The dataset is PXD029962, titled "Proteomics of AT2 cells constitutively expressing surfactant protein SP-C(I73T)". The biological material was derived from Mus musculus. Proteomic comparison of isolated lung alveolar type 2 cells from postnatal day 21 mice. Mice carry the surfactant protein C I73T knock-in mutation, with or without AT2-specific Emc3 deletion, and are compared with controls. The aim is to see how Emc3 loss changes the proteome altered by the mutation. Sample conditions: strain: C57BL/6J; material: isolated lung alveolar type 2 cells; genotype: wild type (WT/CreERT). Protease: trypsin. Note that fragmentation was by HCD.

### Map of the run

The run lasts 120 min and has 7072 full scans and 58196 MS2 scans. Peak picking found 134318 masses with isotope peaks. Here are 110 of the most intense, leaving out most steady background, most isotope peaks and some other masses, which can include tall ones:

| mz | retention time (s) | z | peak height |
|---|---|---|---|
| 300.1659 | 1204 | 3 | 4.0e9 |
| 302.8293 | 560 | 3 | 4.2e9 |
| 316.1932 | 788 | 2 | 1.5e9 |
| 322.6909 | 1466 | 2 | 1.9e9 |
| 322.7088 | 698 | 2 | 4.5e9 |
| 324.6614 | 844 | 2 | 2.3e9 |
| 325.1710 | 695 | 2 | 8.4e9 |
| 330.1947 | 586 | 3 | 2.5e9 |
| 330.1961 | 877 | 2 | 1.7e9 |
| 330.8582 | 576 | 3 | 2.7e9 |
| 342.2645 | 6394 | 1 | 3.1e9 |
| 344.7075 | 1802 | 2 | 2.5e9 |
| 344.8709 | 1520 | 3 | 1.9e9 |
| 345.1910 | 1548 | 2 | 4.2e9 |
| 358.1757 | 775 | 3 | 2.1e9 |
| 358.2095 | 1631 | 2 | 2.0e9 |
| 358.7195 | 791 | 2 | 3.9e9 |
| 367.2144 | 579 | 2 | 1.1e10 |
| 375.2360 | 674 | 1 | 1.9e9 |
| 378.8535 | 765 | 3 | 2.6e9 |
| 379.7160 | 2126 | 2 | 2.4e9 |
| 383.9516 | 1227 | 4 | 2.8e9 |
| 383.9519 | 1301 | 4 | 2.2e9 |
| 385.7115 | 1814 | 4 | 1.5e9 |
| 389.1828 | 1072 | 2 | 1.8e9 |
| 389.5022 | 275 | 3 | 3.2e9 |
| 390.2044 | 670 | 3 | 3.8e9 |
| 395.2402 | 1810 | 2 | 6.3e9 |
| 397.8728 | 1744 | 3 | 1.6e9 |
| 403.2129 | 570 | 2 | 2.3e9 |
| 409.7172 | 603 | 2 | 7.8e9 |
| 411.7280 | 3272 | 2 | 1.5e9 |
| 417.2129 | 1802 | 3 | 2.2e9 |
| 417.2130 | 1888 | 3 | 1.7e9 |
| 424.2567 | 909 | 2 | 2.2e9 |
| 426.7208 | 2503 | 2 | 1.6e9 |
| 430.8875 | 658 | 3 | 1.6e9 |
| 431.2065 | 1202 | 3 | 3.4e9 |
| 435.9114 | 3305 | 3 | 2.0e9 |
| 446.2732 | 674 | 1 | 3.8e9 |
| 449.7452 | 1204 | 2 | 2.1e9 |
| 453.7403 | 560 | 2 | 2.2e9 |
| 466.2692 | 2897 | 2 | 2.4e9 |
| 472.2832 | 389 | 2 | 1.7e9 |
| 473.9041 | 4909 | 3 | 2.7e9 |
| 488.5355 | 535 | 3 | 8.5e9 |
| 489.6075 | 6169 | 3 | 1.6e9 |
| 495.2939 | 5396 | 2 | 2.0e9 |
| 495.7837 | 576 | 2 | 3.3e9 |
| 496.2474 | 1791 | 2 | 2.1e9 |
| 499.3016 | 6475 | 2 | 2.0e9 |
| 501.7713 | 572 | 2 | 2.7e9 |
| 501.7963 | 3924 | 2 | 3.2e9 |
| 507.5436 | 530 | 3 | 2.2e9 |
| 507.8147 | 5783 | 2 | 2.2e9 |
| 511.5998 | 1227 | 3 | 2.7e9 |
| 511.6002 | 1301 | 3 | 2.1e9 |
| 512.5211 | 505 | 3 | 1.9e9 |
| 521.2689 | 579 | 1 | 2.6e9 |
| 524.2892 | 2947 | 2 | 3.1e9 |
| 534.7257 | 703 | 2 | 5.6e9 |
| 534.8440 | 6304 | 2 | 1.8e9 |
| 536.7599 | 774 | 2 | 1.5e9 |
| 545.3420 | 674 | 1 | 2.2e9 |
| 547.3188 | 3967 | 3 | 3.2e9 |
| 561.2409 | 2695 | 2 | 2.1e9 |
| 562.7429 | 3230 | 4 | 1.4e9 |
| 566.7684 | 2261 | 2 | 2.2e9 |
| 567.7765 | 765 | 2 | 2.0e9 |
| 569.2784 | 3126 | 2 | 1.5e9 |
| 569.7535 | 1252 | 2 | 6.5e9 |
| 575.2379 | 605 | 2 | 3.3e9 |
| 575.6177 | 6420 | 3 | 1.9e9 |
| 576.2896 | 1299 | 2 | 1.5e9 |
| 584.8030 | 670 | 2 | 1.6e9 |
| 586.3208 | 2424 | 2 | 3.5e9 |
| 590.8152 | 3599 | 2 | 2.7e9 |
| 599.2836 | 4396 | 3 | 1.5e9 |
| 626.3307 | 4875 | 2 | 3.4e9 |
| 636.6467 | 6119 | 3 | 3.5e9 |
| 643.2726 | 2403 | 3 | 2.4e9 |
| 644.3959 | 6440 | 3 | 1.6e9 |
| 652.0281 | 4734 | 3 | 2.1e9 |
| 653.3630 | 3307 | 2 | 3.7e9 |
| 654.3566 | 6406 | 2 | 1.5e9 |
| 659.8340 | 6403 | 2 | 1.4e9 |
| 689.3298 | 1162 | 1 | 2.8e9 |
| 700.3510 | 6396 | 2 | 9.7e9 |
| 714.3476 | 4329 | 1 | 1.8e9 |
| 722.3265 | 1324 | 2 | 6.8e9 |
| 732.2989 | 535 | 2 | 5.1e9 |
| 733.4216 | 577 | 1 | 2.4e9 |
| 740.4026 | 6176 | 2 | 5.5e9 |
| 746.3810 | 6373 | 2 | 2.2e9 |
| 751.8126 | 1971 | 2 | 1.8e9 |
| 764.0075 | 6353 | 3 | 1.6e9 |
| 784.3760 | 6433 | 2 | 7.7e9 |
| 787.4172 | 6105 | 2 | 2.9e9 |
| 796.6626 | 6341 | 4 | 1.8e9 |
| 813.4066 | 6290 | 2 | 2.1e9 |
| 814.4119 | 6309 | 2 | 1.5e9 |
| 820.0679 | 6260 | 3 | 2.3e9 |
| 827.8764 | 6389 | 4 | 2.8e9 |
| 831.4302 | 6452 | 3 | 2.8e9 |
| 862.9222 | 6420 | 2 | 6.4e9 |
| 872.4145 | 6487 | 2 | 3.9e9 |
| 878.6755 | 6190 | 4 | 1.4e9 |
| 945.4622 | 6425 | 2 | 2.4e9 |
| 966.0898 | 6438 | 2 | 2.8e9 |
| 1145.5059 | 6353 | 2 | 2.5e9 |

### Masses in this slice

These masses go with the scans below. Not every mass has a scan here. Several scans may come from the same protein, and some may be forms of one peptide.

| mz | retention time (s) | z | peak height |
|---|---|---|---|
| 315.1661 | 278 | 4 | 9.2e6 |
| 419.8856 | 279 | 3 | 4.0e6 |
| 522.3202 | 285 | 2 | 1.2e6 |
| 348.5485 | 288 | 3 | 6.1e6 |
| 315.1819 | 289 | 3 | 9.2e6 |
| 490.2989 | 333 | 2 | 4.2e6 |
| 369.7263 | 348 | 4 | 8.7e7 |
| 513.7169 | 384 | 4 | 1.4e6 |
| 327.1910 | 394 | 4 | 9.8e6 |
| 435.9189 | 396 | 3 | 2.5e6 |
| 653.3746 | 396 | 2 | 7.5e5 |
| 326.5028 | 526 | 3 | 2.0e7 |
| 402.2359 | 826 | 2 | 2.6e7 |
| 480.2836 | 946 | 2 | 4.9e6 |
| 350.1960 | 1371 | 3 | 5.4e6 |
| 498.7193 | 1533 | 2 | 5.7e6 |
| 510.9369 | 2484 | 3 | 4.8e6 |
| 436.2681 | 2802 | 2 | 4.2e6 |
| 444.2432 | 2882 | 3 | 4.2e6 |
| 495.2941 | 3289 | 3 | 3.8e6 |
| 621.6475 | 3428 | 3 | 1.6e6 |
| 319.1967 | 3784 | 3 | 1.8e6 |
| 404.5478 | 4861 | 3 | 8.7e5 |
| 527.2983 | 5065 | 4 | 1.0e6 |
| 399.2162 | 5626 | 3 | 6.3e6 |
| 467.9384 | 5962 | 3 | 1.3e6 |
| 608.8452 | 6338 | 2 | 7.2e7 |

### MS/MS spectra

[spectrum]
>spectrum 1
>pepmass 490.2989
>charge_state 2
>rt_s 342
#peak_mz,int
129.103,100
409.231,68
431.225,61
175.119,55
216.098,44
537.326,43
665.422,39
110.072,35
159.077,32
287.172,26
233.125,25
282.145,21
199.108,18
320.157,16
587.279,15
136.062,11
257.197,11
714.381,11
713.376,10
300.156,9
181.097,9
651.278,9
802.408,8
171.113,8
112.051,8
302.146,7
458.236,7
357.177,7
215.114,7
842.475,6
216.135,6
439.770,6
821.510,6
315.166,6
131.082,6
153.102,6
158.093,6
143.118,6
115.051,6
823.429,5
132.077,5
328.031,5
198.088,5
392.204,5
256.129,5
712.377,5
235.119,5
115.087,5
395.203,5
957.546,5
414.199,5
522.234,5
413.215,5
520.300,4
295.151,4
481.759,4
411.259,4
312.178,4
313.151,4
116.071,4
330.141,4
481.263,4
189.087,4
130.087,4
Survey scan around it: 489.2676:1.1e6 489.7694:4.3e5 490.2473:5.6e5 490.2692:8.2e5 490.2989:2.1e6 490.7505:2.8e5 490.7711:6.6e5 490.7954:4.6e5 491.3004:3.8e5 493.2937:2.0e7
Sequence: TGGVKKPHR
How sure: highly likely, 90%
Not ruled out: none in contention
From: Histone H3.1 (H3c1, P68433) (or a close relative)
Interpreted peaks: 409.23: y3+; 175.12: y1+; 216.10: b3+; 537.33: y4+; 665.42: y5+; 110.07: H immonium; 159.08: b2+; 287.17: a4+; 257.20: internal KK; 439.77: y8++; 821.51: y7+; 315.17: b4+; 131.08: a2+; 158.09: y1-NH3+; 115.05: internal GG; 198.09: b3-H2O+; 392.20: y3-NH3+; 235.12: internal PH; 520.30: y4-NH3+; 295.15: y2-NH3+; 411.26: y7++; 312.18: y2+

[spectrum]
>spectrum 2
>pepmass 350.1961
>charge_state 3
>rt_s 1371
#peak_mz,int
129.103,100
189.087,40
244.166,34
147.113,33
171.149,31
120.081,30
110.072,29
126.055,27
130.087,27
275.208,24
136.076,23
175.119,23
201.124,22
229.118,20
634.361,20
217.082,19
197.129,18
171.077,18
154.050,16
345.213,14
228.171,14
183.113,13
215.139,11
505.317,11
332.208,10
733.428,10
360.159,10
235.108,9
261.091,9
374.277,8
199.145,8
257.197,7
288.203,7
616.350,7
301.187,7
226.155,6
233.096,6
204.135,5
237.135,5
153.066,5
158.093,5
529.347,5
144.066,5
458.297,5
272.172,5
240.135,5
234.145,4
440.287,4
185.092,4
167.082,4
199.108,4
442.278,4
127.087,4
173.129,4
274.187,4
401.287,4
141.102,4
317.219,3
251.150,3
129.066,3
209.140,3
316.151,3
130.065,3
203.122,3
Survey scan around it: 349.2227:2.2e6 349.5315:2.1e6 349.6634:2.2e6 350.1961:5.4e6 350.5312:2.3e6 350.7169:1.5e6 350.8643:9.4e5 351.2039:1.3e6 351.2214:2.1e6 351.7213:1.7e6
Sequence: SEVVEMVKK
How sure: almost certain, 99%
Not ruled out: none in contention
From: Phospholipid-transporting ATPase IA (Atp8a1, P70704)
Interpreted peaks: 129.10: y1-H2O+; 189.09: a2+; 147.11: y1+; 130.09: y1-NH3+; 275.21: y2+; 634.36: y5+; 217.08: b2+; 505.32: y4+; 733.43: y6+; 360.16: internal VEM; 374.28: y3+; 257.20: y2-H2O+; 616.35: y5-H2O+; 316.15: b3+

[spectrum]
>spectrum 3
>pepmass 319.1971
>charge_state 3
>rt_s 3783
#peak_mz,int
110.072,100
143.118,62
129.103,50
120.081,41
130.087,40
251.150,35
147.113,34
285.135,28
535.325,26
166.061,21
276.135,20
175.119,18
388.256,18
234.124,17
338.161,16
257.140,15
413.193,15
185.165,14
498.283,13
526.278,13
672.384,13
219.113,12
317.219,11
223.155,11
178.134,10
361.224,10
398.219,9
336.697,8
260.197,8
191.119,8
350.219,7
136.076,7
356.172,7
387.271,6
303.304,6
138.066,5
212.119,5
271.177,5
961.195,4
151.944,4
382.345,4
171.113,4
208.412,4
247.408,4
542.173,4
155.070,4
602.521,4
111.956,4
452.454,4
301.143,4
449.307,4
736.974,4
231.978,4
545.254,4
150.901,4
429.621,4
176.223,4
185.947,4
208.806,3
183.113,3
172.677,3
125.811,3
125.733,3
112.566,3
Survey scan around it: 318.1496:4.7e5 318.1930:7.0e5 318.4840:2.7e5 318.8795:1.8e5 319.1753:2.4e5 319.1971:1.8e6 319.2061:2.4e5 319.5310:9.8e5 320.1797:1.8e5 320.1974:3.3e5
Sequence: AVIHFAGLK
How sure: almost certain, 99%
Not ruled out: none in contention
From: UDP-glucose 4-epimerase (Gale, Q8R059)
Interpreted peaks: 110.07: H immonium; 143.12: a2+; 129.10: y1-H2O+; 120.08: F immonium; 130.09: y1-NH3+; 251.15: internal IH; 147.11: y1+; 285.14: internal HF; 535.33: y5+; 276.14: internal FAG; 388.26: y4+; 257.14: internal HF-CO; 413.19: internal HFAG; 672.38: y6+; 219.11: internal FA; 317.22: y3+; 223.16: internal IH-CO; 398.22: internal IHF; 336.70: y6++; 260.20: y2+; 191.12: internal FA-CO; 350.22: internal VIH; 356.17: internal HFA; 171.11: b2+

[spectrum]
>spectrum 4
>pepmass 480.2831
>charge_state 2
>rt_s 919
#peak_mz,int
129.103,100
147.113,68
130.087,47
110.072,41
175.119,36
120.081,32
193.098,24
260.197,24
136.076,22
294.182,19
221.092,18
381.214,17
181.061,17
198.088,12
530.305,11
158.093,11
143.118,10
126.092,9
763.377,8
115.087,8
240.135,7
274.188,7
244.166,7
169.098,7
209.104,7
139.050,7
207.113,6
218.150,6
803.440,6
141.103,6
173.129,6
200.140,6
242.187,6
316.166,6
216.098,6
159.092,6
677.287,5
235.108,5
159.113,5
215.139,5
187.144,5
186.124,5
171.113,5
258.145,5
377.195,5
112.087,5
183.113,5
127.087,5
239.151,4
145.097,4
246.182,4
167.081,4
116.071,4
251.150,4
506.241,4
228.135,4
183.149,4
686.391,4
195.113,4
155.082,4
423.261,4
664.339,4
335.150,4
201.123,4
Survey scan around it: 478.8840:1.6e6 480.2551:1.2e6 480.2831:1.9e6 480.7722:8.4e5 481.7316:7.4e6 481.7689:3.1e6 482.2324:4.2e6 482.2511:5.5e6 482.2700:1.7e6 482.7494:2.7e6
Sequence: no peptide assigned

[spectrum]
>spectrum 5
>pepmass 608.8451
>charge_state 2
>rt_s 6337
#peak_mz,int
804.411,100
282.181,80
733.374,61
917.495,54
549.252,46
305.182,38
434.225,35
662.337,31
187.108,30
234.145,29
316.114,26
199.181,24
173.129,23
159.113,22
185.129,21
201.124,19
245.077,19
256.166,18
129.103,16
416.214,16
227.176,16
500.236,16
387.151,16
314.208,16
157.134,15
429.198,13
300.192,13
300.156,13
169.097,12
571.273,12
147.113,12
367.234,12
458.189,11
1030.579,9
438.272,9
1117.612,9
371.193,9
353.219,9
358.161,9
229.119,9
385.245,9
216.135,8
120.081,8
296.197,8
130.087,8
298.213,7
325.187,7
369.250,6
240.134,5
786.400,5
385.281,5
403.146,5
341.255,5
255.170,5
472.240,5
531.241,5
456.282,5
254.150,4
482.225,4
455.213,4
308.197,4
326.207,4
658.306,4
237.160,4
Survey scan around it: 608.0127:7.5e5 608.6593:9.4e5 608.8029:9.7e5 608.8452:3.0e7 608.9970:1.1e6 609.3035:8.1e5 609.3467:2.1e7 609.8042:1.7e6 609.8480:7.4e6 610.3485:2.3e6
Sequence: VSILAAIDEASK
How sure: almost certain, 99%
Not ruled out: none in contention
From: Apolipoprotein A-I (APOA1, P15497, Bos taurus), a common contaminant
Interpreted peaks: 804.41: y8+; 282.18: b3-H2O+; 733.37: y7+; 917.50: y9+; 549.25: y5+; 305.18: y3+; 434.23: y4+; 662.34: y6+; 187.11: b2+; 234.15: y2+; 316.11: internal DEA; 199.18: internal IL-CO; 173.13: internal SI-CO; 159.11: a2+; 185.13: internal LA; 201.12: internal SI; 245.08: internal DE; 256.17: internal LAA; 129.10: y1-H2O+; 416.21: y4-H2O+; 227.18: internal IL; 314.21: internal SIL; 157.13: internal LA-CO; 429.20: internal AIDE; 300.19: b3+; 300.16: internal AID; 169.10: b2-H2O+; 147.11: y1+; 1030.58: y10+; 1117.61: y11+; 371.19: internal AAID; 358.16: internal IDE; 229.12: internal ID; 385.25: internal SILA; 216.14: y2-H2O+; 296.20: internal SIL-H2O; 130.09: y1-NH3+; 298.21: internal ILA; 369.25: internal ILAA; 786.40: y8-H2O+; 403.15: internal DEAS; 531.24: y5-H2O+

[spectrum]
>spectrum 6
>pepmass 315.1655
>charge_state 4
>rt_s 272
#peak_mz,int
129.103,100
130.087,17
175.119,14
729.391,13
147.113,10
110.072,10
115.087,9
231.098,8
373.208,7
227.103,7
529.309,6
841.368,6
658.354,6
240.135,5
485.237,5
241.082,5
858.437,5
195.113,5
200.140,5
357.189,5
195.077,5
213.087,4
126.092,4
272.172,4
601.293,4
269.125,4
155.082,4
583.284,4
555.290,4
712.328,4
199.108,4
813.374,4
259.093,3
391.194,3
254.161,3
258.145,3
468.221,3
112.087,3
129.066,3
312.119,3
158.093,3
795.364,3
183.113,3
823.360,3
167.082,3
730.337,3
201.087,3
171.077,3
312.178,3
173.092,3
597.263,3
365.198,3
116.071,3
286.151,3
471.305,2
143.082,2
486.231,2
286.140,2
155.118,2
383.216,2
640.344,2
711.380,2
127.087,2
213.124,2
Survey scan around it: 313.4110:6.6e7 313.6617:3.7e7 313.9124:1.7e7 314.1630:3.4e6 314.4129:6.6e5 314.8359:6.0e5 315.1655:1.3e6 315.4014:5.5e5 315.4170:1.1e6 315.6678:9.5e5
Sequence: AAKEEAERPEK
How sure: highly likely, 90%
Not ruled out: none in contention
From: Glucosidase 2 subunit beta (Prkcsh, O08795)
Interpreted peaks: 129.10: y1-H2O+; 130.09: y1-NH3+; 729.39: y6+; 147.11: y1+; 115.09: a2+; 373.21: y3+; 529.31: y4+; 658.35: y5+; 485.24: y8-H2O++; 858.44: y7+; 357.19: internal AER; 258.15: y2-H2O+; 112.09: R-NH3 immonium; 365.20: y6++; 143.08: b2+; 486.23: internal EAER; 640.34: y5-H2O+; 711.38: y6-H2O+; 127.09: b3-H2O++

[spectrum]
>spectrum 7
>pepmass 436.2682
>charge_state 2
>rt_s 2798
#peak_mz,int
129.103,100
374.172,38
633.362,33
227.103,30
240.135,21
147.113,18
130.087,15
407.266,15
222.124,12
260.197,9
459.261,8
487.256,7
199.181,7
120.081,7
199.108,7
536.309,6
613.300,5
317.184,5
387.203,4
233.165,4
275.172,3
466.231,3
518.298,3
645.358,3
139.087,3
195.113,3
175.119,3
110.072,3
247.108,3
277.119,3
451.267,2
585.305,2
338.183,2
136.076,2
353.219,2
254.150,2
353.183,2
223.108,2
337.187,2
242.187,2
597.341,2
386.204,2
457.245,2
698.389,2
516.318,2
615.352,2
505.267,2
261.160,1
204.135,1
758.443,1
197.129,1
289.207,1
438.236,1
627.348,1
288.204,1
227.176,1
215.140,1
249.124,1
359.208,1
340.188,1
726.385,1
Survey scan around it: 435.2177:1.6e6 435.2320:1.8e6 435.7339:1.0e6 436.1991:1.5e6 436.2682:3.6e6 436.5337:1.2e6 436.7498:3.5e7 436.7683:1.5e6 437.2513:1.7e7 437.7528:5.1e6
Sequence: LLELQAGK
How sure: highly likely, 90%
Not ruled out: none in contention
From: Glucosidase 2 subunit beta (Prkcsh, O08795)
Interpreted peaks: 129.10: y1-H2O+; 147.11: y1+; 130.09: y1-NH3+; 199.18: a2+; 275.17: y3+; 645.36: y6+; 386.20: y4-NH3+; 516.32: y5+; 204.14: y2+; 758.44: y7+; 627.35: y6-H2O+; 227.18: b2+

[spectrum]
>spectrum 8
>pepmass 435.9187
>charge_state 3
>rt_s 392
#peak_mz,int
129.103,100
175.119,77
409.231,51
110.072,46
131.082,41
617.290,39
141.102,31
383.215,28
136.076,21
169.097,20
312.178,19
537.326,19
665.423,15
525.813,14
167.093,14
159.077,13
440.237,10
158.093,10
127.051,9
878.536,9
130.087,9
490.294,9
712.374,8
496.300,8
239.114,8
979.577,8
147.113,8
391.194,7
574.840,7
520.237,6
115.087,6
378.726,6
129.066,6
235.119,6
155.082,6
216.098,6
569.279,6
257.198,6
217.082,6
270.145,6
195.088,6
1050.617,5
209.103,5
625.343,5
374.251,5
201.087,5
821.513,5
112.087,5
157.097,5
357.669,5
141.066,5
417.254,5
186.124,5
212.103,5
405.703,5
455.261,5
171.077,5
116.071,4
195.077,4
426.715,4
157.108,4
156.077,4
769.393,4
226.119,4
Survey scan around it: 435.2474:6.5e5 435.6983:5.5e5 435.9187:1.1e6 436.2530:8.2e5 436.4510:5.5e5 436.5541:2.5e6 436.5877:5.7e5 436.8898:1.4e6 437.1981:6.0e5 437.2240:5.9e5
Relative to scan 1, the neutral mass is about 326.15 Da heavier. Shared peaks include scan 1's y1+, y2+, y3+, y4+, y5+ and y7+.
Sequence: SAPATGGVKKPHR
How sure: almost certain, 99%
Not ruled out: none in contention
From: Histone H3.1 (H3c1, P68433) (or a close relative)
Interpreted peaks: 129.10: internal GV-CO; 175.12: y1+; 409.23: y3+; 110.07: H immonium; 131.08: a2+; 141.10: internal AP-CO; 169.10: internal AP; 312.18: y2+; 537.33: y4+; 665.42: y5+; 525.81: y10++; 159.08: b2+; 158.09: y1-NH3+; 878.54: y8+; 490.29: y9++; 979.58: y9+; 235.12: internal PH; 216.10: internal TGG; 257.20: internal KK; 270.15: internal PAT; 1050.62: y10+; 821.51: y7+; 112.09: R-NH3 immonium; 157.10: internal GV; 141.07: b2-H2O+; 157.11: y1-H2O+

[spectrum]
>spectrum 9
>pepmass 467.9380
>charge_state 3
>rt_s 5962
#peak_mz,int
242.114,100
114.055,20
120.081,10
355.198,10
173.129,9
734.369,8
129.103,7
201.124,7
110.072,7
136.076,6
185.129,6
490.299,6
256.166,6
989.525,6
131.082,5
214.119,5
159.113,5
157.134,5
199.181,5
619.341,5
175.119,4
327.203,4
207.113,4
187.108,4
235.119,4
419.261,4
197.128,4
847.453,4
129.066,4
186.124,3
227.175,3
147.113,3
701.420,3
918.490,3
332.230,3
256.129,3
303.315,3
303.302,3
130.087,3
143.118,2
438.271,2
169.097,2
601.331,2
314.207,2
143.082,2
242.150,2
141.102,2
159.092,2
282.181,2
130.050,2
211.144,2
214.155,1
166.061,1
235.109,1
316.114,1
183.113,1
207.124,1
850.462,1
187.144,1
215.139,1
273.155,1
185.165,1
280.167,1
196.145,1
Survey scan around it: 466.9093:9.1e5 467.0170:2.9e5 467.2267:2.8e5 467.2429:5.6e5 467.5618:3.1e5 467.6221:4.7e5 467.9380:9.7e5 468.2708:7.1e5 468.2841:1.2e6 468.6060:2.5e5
Against scan 5, this peptide measures about 185.12 Da heavier. Shared peaks include that scan's b2+ and y1+. Shifted by that mass: scan 5's y2+ to 419.26 (y3+ here), y3+ to 490.30 (y4+ here), y4+ to 619.34 (y5+ here), y5+ to 734.37 (y6+ here), y6+ to 847.45 (y7+ here).
Sequence: VSILAAIDEASK(+57.02)K
How sure: highly likely, 90%
Not ruled out: none in contention
From: Apolipoprotein A-I (APOA1, P15497, Bos taurus), a common contaminant
Interpreted peaks: 734.37: y6+; 129.10: y1-H2O+; 490.30: y4+; 989.53: y9+; 159.11: a2+; 619.34: y5+; 187.11: b2+; 419.26: y3+; 847.45: y7+; 147.11: y1+; 918.49: y8+; 332.23: y2+; 130.09: y1-NH3+; 169.10: b2-H2O+; 601.33: y5-H2O+; 282.18: b3-H2O+

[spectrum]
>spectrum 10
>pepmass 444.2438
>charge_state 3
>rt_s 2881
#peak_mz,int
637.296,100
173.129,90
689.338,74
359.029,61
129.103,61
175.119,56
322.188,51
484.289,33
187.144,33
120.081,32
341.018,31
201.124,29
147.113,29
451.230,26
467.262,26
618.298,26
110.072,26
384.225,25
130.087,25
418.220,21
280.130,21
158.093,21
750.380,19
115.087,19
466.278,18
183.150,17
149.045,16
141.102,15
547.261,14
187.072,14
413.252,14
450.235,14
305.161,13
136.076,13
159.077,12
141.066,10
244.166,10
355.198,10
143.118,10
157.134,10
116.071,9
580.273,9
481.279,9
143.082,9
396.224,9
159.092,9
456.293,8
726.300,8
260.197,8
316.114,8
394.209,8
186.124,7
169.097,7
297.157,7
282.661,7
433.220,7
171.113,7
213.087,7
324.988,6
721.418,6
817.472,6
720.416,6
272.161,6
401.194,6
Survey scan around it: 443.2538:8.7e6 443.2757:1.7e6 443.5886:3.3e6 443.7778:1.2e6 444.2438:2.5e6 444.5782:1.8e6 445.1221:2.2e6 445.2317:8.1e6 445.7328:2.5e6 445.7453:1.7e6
Sequence: QK(+57.02)VAPLGEEFR
How sure: about even, 40%
Not ruled out: (+57.02)-QKVAPLGEEFR [less likely, 35%]
From: Apolipoprotein A-I (APOA1, P15497, Bos taurus), a common contaminant, if the peptide is right
Interpreted peaks, taking the likeliest candidate: 637.30: y5+; 175.12: y1+; 322.19: y2+; 484.29: b4+; 120.08: F immonium; 451.23: y3+; 467.26: b4-NH3+; 158.09: y1-NH3+; 750.38: y6+; 466.28: b4-H2O+; 413.25: b3+; 305.16: y2-NH3+; 580.27: y4+; 396.22: b3-NH3+; 456.29: a4+; 316.11: internal GEE; 297.16: b2-NH3+; 282.66: b5-NH3++; 433.22: y3-H2O+

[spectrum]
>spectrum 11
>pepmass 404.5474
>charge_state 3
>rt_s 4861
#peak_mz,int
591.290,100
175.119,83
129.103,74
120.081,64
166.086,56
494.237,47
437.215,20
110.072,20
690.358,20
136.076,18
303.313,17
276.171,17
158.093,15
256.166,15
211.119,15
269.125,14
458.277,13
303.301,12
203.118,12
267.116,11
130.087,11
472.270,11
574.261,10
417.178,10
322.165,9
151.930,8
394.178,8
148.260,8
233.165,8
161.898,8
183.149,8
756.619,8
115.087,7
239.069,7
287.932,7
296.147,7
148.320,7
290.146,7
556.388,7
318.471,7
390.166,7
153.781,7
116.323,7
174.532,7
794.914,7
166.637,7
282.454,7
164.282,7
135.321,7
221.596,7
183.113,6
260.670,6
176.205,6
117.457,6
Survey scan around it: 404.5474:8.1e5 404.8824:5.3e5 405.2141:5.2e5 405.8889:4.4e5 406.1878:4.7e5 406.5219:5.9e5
Sequence: VM(+15.99)FKVPGFDR
How sure: almost certain, 99%
Not ruled out: none in contention
From: Acyl-coenzyme A thioesterase 13 (Acot13, Q9CQR4)
Interpreted peaks: 591.29: y5+; 175.12: y1+; 120.08: F immonium; 494.24: y4+; 437.22: y3+; 690.36: y6+; 276.17: internal FK; 158.09: y1-NH3+; 458.28: b4-CH4SO+; 574.26: y5-NH3+; 417.18: internal PGFD; 394.18: b3+; 296.15: y5++; 290.15: y2+; 183.11: b2-CH4SO+

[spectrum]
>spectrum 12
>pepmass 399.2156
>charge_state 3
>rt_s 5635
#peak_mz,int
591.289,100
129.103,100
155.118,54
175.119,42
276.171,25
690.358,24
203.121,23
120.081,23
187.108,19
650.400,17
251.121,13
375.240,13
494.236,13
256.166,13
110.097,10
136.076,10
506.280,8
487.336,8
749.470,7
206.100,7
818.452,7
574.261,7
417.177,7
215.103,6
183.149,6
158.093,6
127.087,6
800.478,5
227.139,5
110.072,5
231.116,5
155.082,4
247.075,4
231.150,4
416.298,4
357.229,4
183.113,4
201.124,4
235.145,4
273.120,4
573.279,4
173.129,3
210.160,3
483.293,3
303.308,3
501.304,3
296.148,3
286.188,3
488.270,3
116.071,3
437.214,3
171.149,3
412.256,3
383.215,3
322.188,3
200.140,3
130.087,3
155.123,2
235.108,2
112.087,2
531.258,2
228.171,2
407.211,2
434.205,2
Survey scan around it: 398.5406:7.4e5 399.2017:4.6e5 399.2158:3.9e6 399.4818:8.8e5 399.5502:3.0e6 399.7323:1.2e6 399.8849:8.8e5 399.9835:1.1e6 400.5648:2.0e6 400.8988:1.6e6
Relative to scan 11, the neutral mass is about 16.00 Da lighter. Recurring here: that scan's y1+, y3+, y4+, y5+, y5++ and y6+.
Sequence: VMFKVPGFDR
How sure: almost certain, 99%
Not ruled out: none in contention
From: Acyl-coenzyme A thioesterase 13 (Acot13, Q9CQR4)
Interpreted peaks: 591.29: y5+; 175.12: y1+; 690.36: y6+; 203.12: a2+; 120.08: F immonium; 375.24: internal FKV; 494.24: y4+; 506.28: b4+; 818.45: y7+; 574.26: y5-NH3+; 417.18: internal PGFD; 158.09: y1-NH3+; 231.12: b2+; 273.12: y2-NH3+; 573.28: y5-H2O+; 296.15: y5++; 488.27: b4-H2O+; 437.21: y3+; 112.09: R-NH3 immonium; 407.21: internal MFK

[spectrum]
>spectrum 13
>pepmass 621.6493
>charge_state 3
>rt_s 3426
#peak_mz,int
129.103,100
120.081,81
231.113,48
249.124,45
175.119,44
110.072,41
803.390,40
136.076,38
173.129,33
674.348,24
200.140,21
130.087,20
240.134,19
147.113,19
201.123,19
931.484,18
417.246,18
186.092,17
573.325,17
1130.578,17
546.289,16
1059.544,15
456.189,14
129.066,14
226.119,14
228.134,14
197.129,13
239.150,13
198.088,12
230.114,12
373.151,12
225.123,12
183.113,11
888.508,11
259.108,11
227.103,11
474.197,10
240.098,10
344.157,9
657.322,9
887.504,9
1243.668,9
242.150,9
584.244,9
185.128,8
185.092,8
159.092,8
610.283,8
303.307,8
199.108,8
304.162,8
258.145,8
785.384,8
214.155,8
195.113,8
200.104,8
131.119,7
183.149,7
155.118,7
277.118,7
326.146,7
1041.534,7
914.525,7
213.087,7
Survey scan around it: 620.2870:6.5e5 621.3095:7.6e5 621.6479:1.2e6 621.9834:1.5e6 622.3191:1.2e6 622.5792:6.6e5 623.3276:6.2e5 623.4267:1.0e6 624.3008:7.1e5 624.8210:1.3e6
Sequence: EFNTQLAQKEQELER
How sure: almost certain, 99%
Not ruled out: none in contention
From: Golgin subfamily A member 4 (Golga4, Q91VW5)
Interpreted peaks: 120.08: F immonium; 249.12: a2+; 175.12: y1+; 803.39: y6+; 674.35: y5+; 931.48: y7+; 417.25: y3+; 1130.58: y9+; 546.29: y4+; 1059.54: y8+; 373.15: b3-H2O+; 259.11: b2-H2O+; 474.20: b4-H2O+; 344.16: internal NTQ; 657.32: y5-NH3+; 1243.67: y10+; 304.16: y2+; 785.38: y6-H2O+; 277.12: b2+; 326.15: internal NTQ-H2O; 1041.53: y8-H2O+

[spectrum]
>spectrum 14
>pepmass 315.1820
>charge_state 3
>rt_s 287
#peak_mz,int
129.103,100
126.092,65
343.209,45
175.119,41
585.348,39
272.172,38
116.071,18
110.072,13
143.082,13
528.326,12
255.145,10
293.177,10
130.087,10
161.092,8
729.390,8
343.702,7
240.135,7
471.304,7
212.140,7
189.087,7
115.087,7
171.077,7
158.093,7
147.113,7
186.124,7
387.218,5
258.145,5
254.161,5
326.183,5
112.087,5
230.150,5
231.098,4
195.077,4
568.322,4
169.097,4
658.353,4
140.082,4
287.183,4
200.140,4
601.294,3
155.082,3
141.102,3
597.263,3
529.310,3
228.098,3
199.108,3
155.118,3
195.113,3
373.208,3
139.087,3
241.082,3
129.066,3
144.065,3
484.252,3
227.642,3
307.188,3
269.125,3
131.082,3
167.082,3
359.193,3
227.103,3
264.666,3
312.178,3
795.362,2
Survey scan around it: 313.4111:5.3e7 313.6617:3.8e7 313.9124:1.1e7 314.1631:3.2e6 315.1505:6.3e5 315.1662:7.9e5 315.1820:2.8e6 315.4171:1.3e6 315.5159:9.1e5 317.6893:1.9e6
Sequence: (+42.01)-KSTGGKAPR
How sure: about even, 50%
Not ruled out: K(+42.01)STGGKAPR [less likely, 30%]
From: Histone H3.1 (H3c1, P68433) (or a close relative), if the peptide is right
Interpreted peaks, taking the likeliest candidate: 343.21: y3+; 175.12: y1+; 585.35: y6+; 272.17: y2+; 528.33: y5+; 255.15: y2-NH3+; 293.18: y6++; 161.09: internal ST-CO; 343.70: y7++; 240.14: b2-H2O+; 471.30: y4+; 189.09: internal ST; 171.08: internal ST-H2O; 158.09: y1-NH3+; 186.12: internal GK; 387.22: y8++; 258.15: b2+; 254.16: y2-H2O+; 326.18: y3-NH3+; 112.09: R-NH3 immonium; 230.15: a2+; 568.32: y6-NH3+; 169.10: internal AP; 200.14: internal KA; 141.10: internal AP-CO; 227.64: y4-NH3++; 359.19: b3+; 264.67: y5++

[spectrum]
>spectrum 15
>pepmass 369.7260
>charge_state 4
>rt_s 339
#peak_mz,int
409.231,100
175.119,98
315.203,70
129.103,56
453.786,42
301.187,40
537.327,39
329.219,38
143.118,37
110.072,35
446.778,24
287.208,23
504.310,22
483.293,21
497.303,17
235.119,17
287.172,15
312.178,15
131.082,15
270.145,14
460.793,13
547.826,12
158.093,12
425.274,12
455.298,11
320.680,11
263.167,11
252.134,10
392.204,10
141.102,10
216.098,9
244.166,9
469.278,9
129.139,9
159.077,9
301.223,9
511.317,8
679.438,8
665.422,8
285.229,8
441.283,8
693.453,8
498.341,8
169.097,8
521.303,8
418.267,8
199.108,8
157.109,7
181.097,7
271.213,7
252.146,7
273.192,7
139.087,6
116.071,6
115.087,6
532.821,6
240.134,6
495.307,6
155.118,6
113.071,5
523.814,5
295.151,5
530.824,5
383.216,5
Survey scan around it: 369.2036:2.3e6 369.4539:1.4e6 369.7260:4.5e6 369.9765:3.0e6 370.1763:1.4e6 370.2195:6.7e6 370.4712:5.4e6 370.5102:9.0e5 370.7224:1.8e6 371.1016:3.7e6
Relative to scan 8, the neutral mass is about 170.14 Da heavier. Recurring here: that scan's y1+, y2+, y3+ and y4+.
Sequence: KSAPATGGVK(+42.05)KPHR
How sure: about even, 60%
Not ruled out: none in contention
From: Histone H3.1 (H3c1, P68433) (or a close relative), if the peptide is right
Interpreted peaks: 409.23: y3+; 175.12: y1+; 537.33: y4+; 110.07: H immonium; 287.17: b3+; 312.18: y2+; 270.15: b3-NH3+; 460.79: y8++; 158.09: y1-NH3+; 392.20: y3-NH3+; 216.10: internal TGG; 511.32: y9++; 199.11: b2-NH3+; 157.11: y1-H2O+; 240.13: internal APA; 295.15: y2-NH3+

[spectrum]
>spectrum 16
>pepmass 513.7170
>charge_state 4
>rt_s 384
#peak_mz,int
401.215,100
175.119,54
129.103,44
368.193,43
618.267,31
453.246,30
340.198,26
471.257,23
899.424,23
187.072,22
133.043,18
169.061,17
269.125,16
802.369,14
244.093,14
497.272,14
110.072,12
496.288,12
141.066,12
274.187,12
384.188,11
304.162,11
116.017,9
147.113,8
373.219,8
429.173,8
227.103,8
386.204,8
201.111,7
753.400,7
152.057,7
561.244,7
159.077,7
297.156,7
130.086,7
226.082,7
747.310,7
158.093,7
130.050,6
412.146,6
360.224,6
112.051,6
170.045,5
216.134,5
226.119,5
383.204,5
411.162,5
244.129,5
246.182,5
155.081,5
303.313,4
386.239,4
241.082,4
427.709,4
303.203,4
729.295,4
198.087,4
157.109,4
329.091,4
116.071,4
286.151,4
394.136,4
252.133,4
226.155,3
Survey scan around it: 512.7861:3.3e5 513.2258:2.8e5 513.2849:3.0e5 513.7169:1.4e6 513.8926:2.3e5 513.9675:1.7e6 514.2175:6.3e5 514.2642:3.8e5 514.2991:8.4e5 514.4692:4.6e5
Sequence: EGGEGC(+57.02)SKKENEEGC(+57.02)PER
How sure: highly likely, 90%
Not ruled out: none in contention
From: 17S U2 SnRNP complex component HTATSF1 (Htatsf1, Q8BGC0)
Interpreted peaks: 401.22: y3+; 175.12: y1+; 618.27: y5+; 187.07: b2+; 133.04: C(cam) immonium; 169.06: b2-H2O+; 244.09: b3+; 384.19: y3-NH3+; 304.16: y2+; 227.10: internal PE; 201.11: y3++; 561.24: y4+; 159.08: a2+; 226.08: b3-H2O+; 747.31: y6+; 158.09: y1-NH3+; 412.15: b5-H2O+; 216.13: internal SK; 383.20: y3-H2O+; 386.24: internal KKE; 729.30: y6-H2O+; 157.11: y1-H2O+; 286.15: y2-H2O+

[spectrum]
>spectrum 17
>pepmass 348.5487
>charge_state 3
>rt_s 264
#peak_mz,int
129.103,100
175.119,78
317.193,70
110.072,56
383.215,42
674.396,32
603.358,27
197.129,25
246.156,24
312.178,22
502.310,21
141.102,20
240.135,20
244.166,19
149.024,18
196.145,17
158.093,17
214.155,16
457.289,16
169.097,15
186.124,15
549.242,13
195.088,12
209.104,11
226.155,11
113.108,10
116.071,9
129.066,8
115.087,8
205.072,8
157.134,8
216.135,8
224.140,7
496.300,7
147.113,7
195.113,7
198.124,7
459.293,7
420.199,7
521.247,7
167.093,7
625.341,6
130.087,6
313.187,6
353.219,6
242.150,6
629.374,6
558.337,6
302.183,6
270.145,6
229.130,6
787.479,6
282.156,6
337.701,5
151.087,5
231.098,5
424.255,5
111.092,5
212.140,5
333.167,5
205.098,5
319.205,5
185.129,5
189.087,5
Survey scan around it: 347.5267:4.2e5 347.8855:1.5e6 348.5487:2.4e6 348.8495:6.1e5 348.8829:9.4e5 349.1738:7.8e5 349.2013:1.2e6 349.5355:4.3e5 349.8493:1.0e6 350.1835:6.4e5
Sequence: KQLATK(+57.02)AAR
How sure: highly likely, 90%
Not ruled out: none in contention
From: Histone H3.1 (H3c1, P68433) (or a close relative)
Interpreted peaks: 175.12: y1+; 317.19: y3+; 674.40: y6+; 603.36: y5+; 246.16: y2+; 502.31: y4+; 240.14: b2-NH3+; 158.09: y1-NH3+; 313.19: internal QLA; 353.22: b3-NH3+; 302.18: y5++; 229.13: y2-NH3+; 787.48: y7+; 337.70: y6++; 424.26: b4-NH3+; 212.14: b4-H2O++

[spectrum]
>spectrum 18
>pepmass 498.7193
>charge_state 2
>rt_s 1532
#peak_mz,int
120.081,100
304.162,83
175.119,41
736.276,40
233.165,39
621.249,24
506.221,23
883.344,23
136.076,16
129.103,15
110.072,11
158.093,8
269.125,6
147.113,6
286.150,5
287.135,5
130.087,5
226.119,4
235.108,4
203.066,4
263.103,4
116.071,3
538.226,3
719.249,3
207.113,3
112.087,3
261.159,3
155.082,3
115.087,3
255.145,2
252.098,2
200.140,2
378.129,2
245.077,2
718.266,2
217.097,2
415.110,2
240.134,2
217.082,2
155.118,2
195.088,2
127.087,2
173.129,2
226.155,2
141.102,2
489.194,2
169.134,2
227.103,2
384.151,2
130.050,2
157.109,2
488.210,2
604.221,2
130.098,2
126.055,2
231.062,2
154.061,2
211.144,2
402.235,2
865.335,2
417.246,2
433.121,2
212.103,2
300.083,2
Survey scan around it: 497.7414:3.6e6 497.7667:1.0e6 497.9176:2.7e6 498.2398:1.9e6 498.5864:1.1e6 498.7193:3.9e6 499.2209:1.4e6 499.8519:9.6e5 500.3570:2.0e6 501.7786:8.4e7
Sequence: LFDDSDER
How sure: almost certain, 99%
Not ruled out: none in contention
From: 17S U2 SnRNP complex component HTATSF1 (Htatsf1, Q8BGC0)
Interpreted peaks: 120.08: F immonium; 304.16: y2+; 175.12: y1+; 736.28: y6+; 233.17: a2+; 621.25: y5+; 506.22: y4+; 883.34: y7+; 158.09: y1-NH3+; 286.15: y2-H2O+; 287.14: y2-NH3+; 235.11: internal FD-CO; 203.07: internal DS; 263.10: internal FD; 719.25: y6-NH3+; 112.09: R-NH3 immonium; 261.16: b2+; 378.13: internal FDD; 245.08: internal DE; 718.27: y6-H2O+; 217.08: internal DE-CO; 489.19: y4-NH3+; 157.11: y1-H2O+; 488.21: y4-H2O+; 604.22: y5-NH3+; 231.06: internal DD; 865.34: y7-H2O+; 433.12: internal DDSD

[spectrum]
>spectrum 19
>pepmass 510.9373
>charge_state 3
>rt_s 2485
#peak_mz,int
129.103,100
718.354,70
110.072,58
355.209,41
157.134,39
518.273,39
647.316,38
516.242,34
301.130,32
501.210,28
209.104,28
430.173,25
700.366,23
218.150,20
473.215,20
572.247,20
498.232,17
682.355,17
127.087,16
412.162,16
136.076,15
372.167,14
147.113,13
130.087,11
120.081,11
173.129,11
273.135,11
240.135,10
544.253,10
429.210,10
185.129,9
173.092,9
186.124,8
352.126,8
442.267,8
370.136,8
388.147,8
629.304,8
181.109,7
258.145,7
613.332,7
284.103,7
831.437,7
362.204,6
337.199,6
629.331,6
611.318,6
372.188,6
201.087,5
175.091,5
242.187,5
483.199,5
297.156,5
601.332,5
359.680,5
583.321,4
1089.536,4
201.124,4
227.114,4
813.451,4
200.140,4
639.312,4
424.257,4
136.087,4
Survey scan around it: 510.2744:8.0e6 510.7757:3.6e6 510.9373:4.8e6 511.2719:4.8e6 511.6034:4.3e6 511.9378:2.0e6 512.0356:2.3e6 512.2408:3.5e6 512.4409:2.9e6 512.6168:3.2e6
Sequence: ALKEGGGSLAEYHAK
How sure: almost certain, 99%
Not ruled out: none in contention
From: Apolipoprotein A-I (APOA1, P15497, Bos taurus), a common contaminant
Interpreted peaks: 129.10: y1-H2O+; 718.35: y6+; 110.07: H immonium; 355.21: y3+; 157.13: a2+; 518.27: y4+; 647.32: y5+; 301.13: internal YH; 501.21: internal AEYH; 209.10: internal HA; 430.17: internal EYH; 700.37: b8+; 218.15: y2+; 682.36: b8-H2O+; 412.16: internal EYH-H2O; 136.08: Y immonium; 372.17: internal YHA; 147.11: y1+; 130.09: y1-NH3+; 273.14: internal YH-CO; 240.14: internal KE-H2O; 185.13: b2+; 173.09: internal AE-CO; 442.27: b4+; 629.30: y5-H2O+; 181.11: internal HA-CO; 258.15: internal KE; 613.33: b7+; 831.44: y7+; 337.20: y3-H2O+; 372.19: internal KEGG; 201.09: internal AE; 242.19: internal LK; 359.68: y6++; 1089.54: y11+; 201.12: y2-NH3+; 813.45: b9+; 200.14: y2-H2O+; 424.26: b4-H2O+

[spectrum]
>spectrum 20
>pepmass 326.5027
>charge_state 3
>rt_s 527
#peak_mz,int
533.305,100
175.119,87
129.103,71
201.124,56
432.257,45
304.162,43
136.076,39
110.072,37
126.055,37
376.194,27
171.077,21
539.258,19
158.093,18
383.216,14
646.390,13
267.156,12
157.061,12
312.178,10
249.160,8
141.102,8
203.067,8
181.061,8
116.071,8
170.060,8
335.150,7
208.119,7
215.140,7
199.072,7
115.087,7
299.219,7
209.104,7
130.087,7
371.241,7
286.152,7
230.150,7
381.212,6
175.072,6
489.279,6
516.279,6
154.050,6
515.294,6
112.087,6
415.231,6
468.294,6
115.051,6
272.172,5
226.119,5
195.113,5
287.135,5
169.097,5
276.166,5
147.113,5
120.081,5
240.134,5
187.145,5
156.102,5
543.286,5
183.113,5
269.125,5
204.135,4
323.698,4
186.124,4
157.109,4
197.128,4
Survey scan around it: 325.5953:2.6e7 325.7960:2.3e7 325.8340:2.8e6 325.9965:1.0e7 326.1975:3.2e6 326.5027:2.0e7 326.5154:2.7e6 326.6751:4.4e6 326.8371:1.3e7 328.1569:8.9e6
Sequence: ESDITKER
How sure: almost certain, 99%
Not ruled out: none in contention
From: T-complex protein 1 subunit alpha (Tcp1, P11983)
Interpreted peaks: 533.31: y4+; 175.12: y1+; 432.26: y3+; 304.16: y2+; 158.09: y1-NH3+; 646.39: y5+; 267.16: y4++; 208.12: y3-NH3++; 199.07: b2-H2O+; 286.15: y2-H2O+; 381.21: y6++; 516.28: y4-NH3+; 515.29: y4-H2O+; 112.09: R-NH3 immonium; 415.23: y3-NH3+; 287.14: y2-NH3+; 323.70: y5++; 157.11: y1-H2O+

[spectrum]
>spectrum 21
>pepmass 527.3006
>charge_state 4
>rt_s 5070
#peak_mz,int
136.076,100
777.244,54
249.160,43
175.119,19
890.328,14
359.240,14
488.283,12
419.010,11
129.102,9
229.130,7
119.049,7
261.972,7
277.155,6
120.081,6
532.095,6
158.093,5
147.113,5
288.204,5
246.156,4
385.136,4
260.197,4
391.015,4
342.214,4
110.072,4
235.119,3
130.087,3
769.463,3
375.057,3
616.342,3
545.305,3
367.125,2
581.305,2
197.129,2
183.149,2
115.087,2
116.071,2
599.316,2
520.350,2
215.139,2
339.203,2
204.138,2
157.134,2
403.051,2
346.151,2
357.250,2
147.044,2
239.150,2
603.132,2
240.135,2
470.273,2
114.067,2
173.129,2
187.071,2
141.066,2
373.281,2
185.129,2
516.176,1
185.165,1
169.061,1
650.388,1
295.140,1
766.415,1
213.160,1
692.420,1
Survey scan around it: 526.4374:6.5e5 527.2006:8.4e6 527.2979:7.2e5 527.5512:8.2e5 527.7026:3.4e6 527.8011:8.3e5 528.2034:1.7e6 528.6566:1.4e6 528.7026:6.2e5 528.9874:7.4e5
Sequence: (-17.03)-QKVQELQDKLSPLAQELR
How sure: highly likely, 90%
Not ruled out: none in contention
From: Apolipoprotein A-I (APOA1, P15497, Bos taurus), a common contaminant
Interpreted peaks: 175.12: y1+; 158.09: y1-NH3+; 288.20: y2+; 616.34: y5+; 545.31: y4+; 599.32: y5-NH3+; 339.20: b3+; 240.14: b2+

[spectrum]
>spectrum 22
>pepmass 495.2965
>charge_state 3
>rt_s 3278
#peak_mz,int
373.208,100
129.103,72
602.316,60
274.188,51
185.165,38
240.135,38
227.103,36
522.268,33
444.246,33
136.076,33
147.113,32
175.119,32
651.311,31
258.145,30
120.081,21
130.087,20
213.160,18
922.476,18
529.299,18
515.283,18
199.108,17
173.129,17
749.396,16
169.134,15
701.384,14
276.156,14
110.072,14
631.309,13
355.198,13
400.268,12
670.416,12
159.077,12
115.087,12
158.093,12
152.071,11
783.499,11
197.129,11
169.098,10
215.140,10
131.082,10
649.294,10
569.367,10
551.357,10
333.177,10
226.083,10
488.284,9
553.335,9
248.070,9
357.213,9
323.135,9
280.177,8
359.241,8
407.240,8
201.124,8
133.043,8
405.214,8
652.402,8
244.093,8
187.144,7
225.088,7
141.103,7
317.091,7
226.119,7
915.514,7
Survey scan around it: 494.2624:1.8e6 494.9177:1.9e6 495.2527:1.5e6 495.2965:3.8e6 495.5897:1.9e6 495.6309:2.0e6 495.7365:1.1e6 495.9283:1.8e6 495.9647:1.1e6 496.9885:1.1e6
Sequence: VLEKVTLVSAAPEK
How sure: almost certain, 99%
Not ruled out: none in contention
From: Acyl-coenzyme A thioesterase 13 (Acot13, Q9CQR4)
Interpreted peaks: 373.21: y3+; 129.10: y1-H2O+; 602.32: y6+; 185.17: a2+; 240.14: internal AAP; 444.25: y4+; 147.11: y1+; 258.15: y5++; 130.09: y1-NH3+; 213.16: b2+; 515.28: y5+; 701.38: y7+; 276.16: y2+; 355.20: y3-H2O+; 670.42: b6+; 783.50: b7+; 569.37: b5+; 551.36: b5-H2O+; 357.21: internal EKV; 652.40: b6-H2O+; 915.51: y9+

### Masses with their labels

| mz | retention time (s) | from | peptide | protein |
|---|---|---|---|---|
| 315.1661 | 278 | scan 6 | AAKEEAERPEK | Prkcsh |
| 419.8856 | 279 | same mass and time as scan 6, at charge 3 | AAKEEAERPEK | Prkcsh |
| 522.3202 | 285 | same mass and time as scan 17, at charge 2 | KQLATK(+57.02)AAR | H3c1 (or a close relative) |
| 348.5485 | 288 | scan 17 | KQLATK(+57.02)AAR | H3c1 (or a close relative) |
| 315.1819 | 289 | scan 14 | (+42.01)-KSTGGKAPR (only a guess) | H3c1 (or a close relative), if the peptide is right |
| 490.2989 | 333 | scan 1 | TGGVKKPHR | H3c1 (or a close relative) |
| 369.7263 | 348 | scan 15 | KSAPATGGVK(+42.05)KPHR (uncertain) | H3c1 (or a close relative), if the peptide is right |
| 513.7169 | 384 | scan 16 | EGGEGC(+57.02)SKKENEEGC(+57.02)PER | Htatsf1 |
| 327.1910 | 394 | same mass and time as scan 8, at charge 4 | SAPATGGVKKPHR | H3c1 (or a close relative) |
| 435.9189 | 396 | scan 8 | SAPATGGVKKPHR | H3c1 (or a close relative) |
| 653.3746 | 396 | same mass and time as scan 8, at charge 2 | SAPATGGVKKPHR | H3c1 (or a close relative) |
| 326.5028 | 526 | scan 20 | ESDITKER | Tcp1 |
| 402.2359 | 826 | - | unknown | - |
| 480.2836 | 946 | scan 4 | unknown | - |
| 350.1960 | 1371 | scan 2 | SEVVEMVKK | Atp8a1 |
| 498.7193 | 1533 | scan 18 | LFDDSDER | Htatsf1 |
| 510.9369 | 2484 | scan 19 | ALKEGGGSLAEYHAK | APOA1 of Bos taurus, a contaminant |
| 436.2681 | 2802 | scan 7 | LLELQAGK | Prkcsh |
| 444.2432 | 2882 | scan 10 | QK(+57.02)VAPLGEEFR (only a guess) | APOA1 of Bos taurus, a contaminant, if the peptide is right |
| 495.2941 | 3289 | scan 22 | VLEKVTLVSAAPEK | Acot13 |
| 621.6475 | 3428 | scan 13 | EFNTQLAQKEQELER | Golga4 |
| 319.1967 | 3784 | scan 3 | AVIHFAGLK | Gale |
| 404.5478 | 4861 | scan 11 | VM(+15.99)FKVPGFDR | Acot13 |
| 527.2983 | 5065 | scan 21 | (-17.03)-QKVQELQDKLSPLAQELR | APOA1 of Bos taurus, a contaminant |
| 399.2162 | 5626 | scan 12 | VMFKVPGFDR | Acot13 |
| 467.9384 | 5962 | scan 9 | VSILAAIDEASK(+57.02)K | APOA1 of Bos taurus, a contaminant |
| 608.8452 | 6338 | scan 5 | VSILAAIDEASK | APOA1 of Bos taurus, a contaminant |

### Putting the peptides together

- Scans 1, 8 and 17: 3 peptides of Histone H3.1 (H3c1, P68433). These scans cover residues 19-27 and 29-41 of its 136 residues. Each could also come from a close relative. Scans 14 and 15 may belong here too.
- Scans 5, 9, 19 and 21: 4 peptides of Apolipoprotein A-I (APOA1, P15497, Bos taurus), a common contaminant. These scans cover residues 155-172, 203-217 and 249-261 of its 265 residues. Scan 10 may belong here too.
- Scans 6 and 7: 2 peptides of Glucosidase 2 subunit beta (Prkcsh, O08795). These scans cover residues 159-166 and 178-188 of its 521 residues.
- Scans 11, 12 and 22: 2 peptides of Acyl-coenzyme A thioesterase 13 (Acot13, Q9CQR4). These scans cover residues 14-37 of its 140 residues.
- Scans 16 and 18: 2 peptides of 17S U2 SnRNP complex component HTATSF1 (Htatsf1, Q8BGC0). These scans cover residues 463-480 and 720-727 of its 757 residues.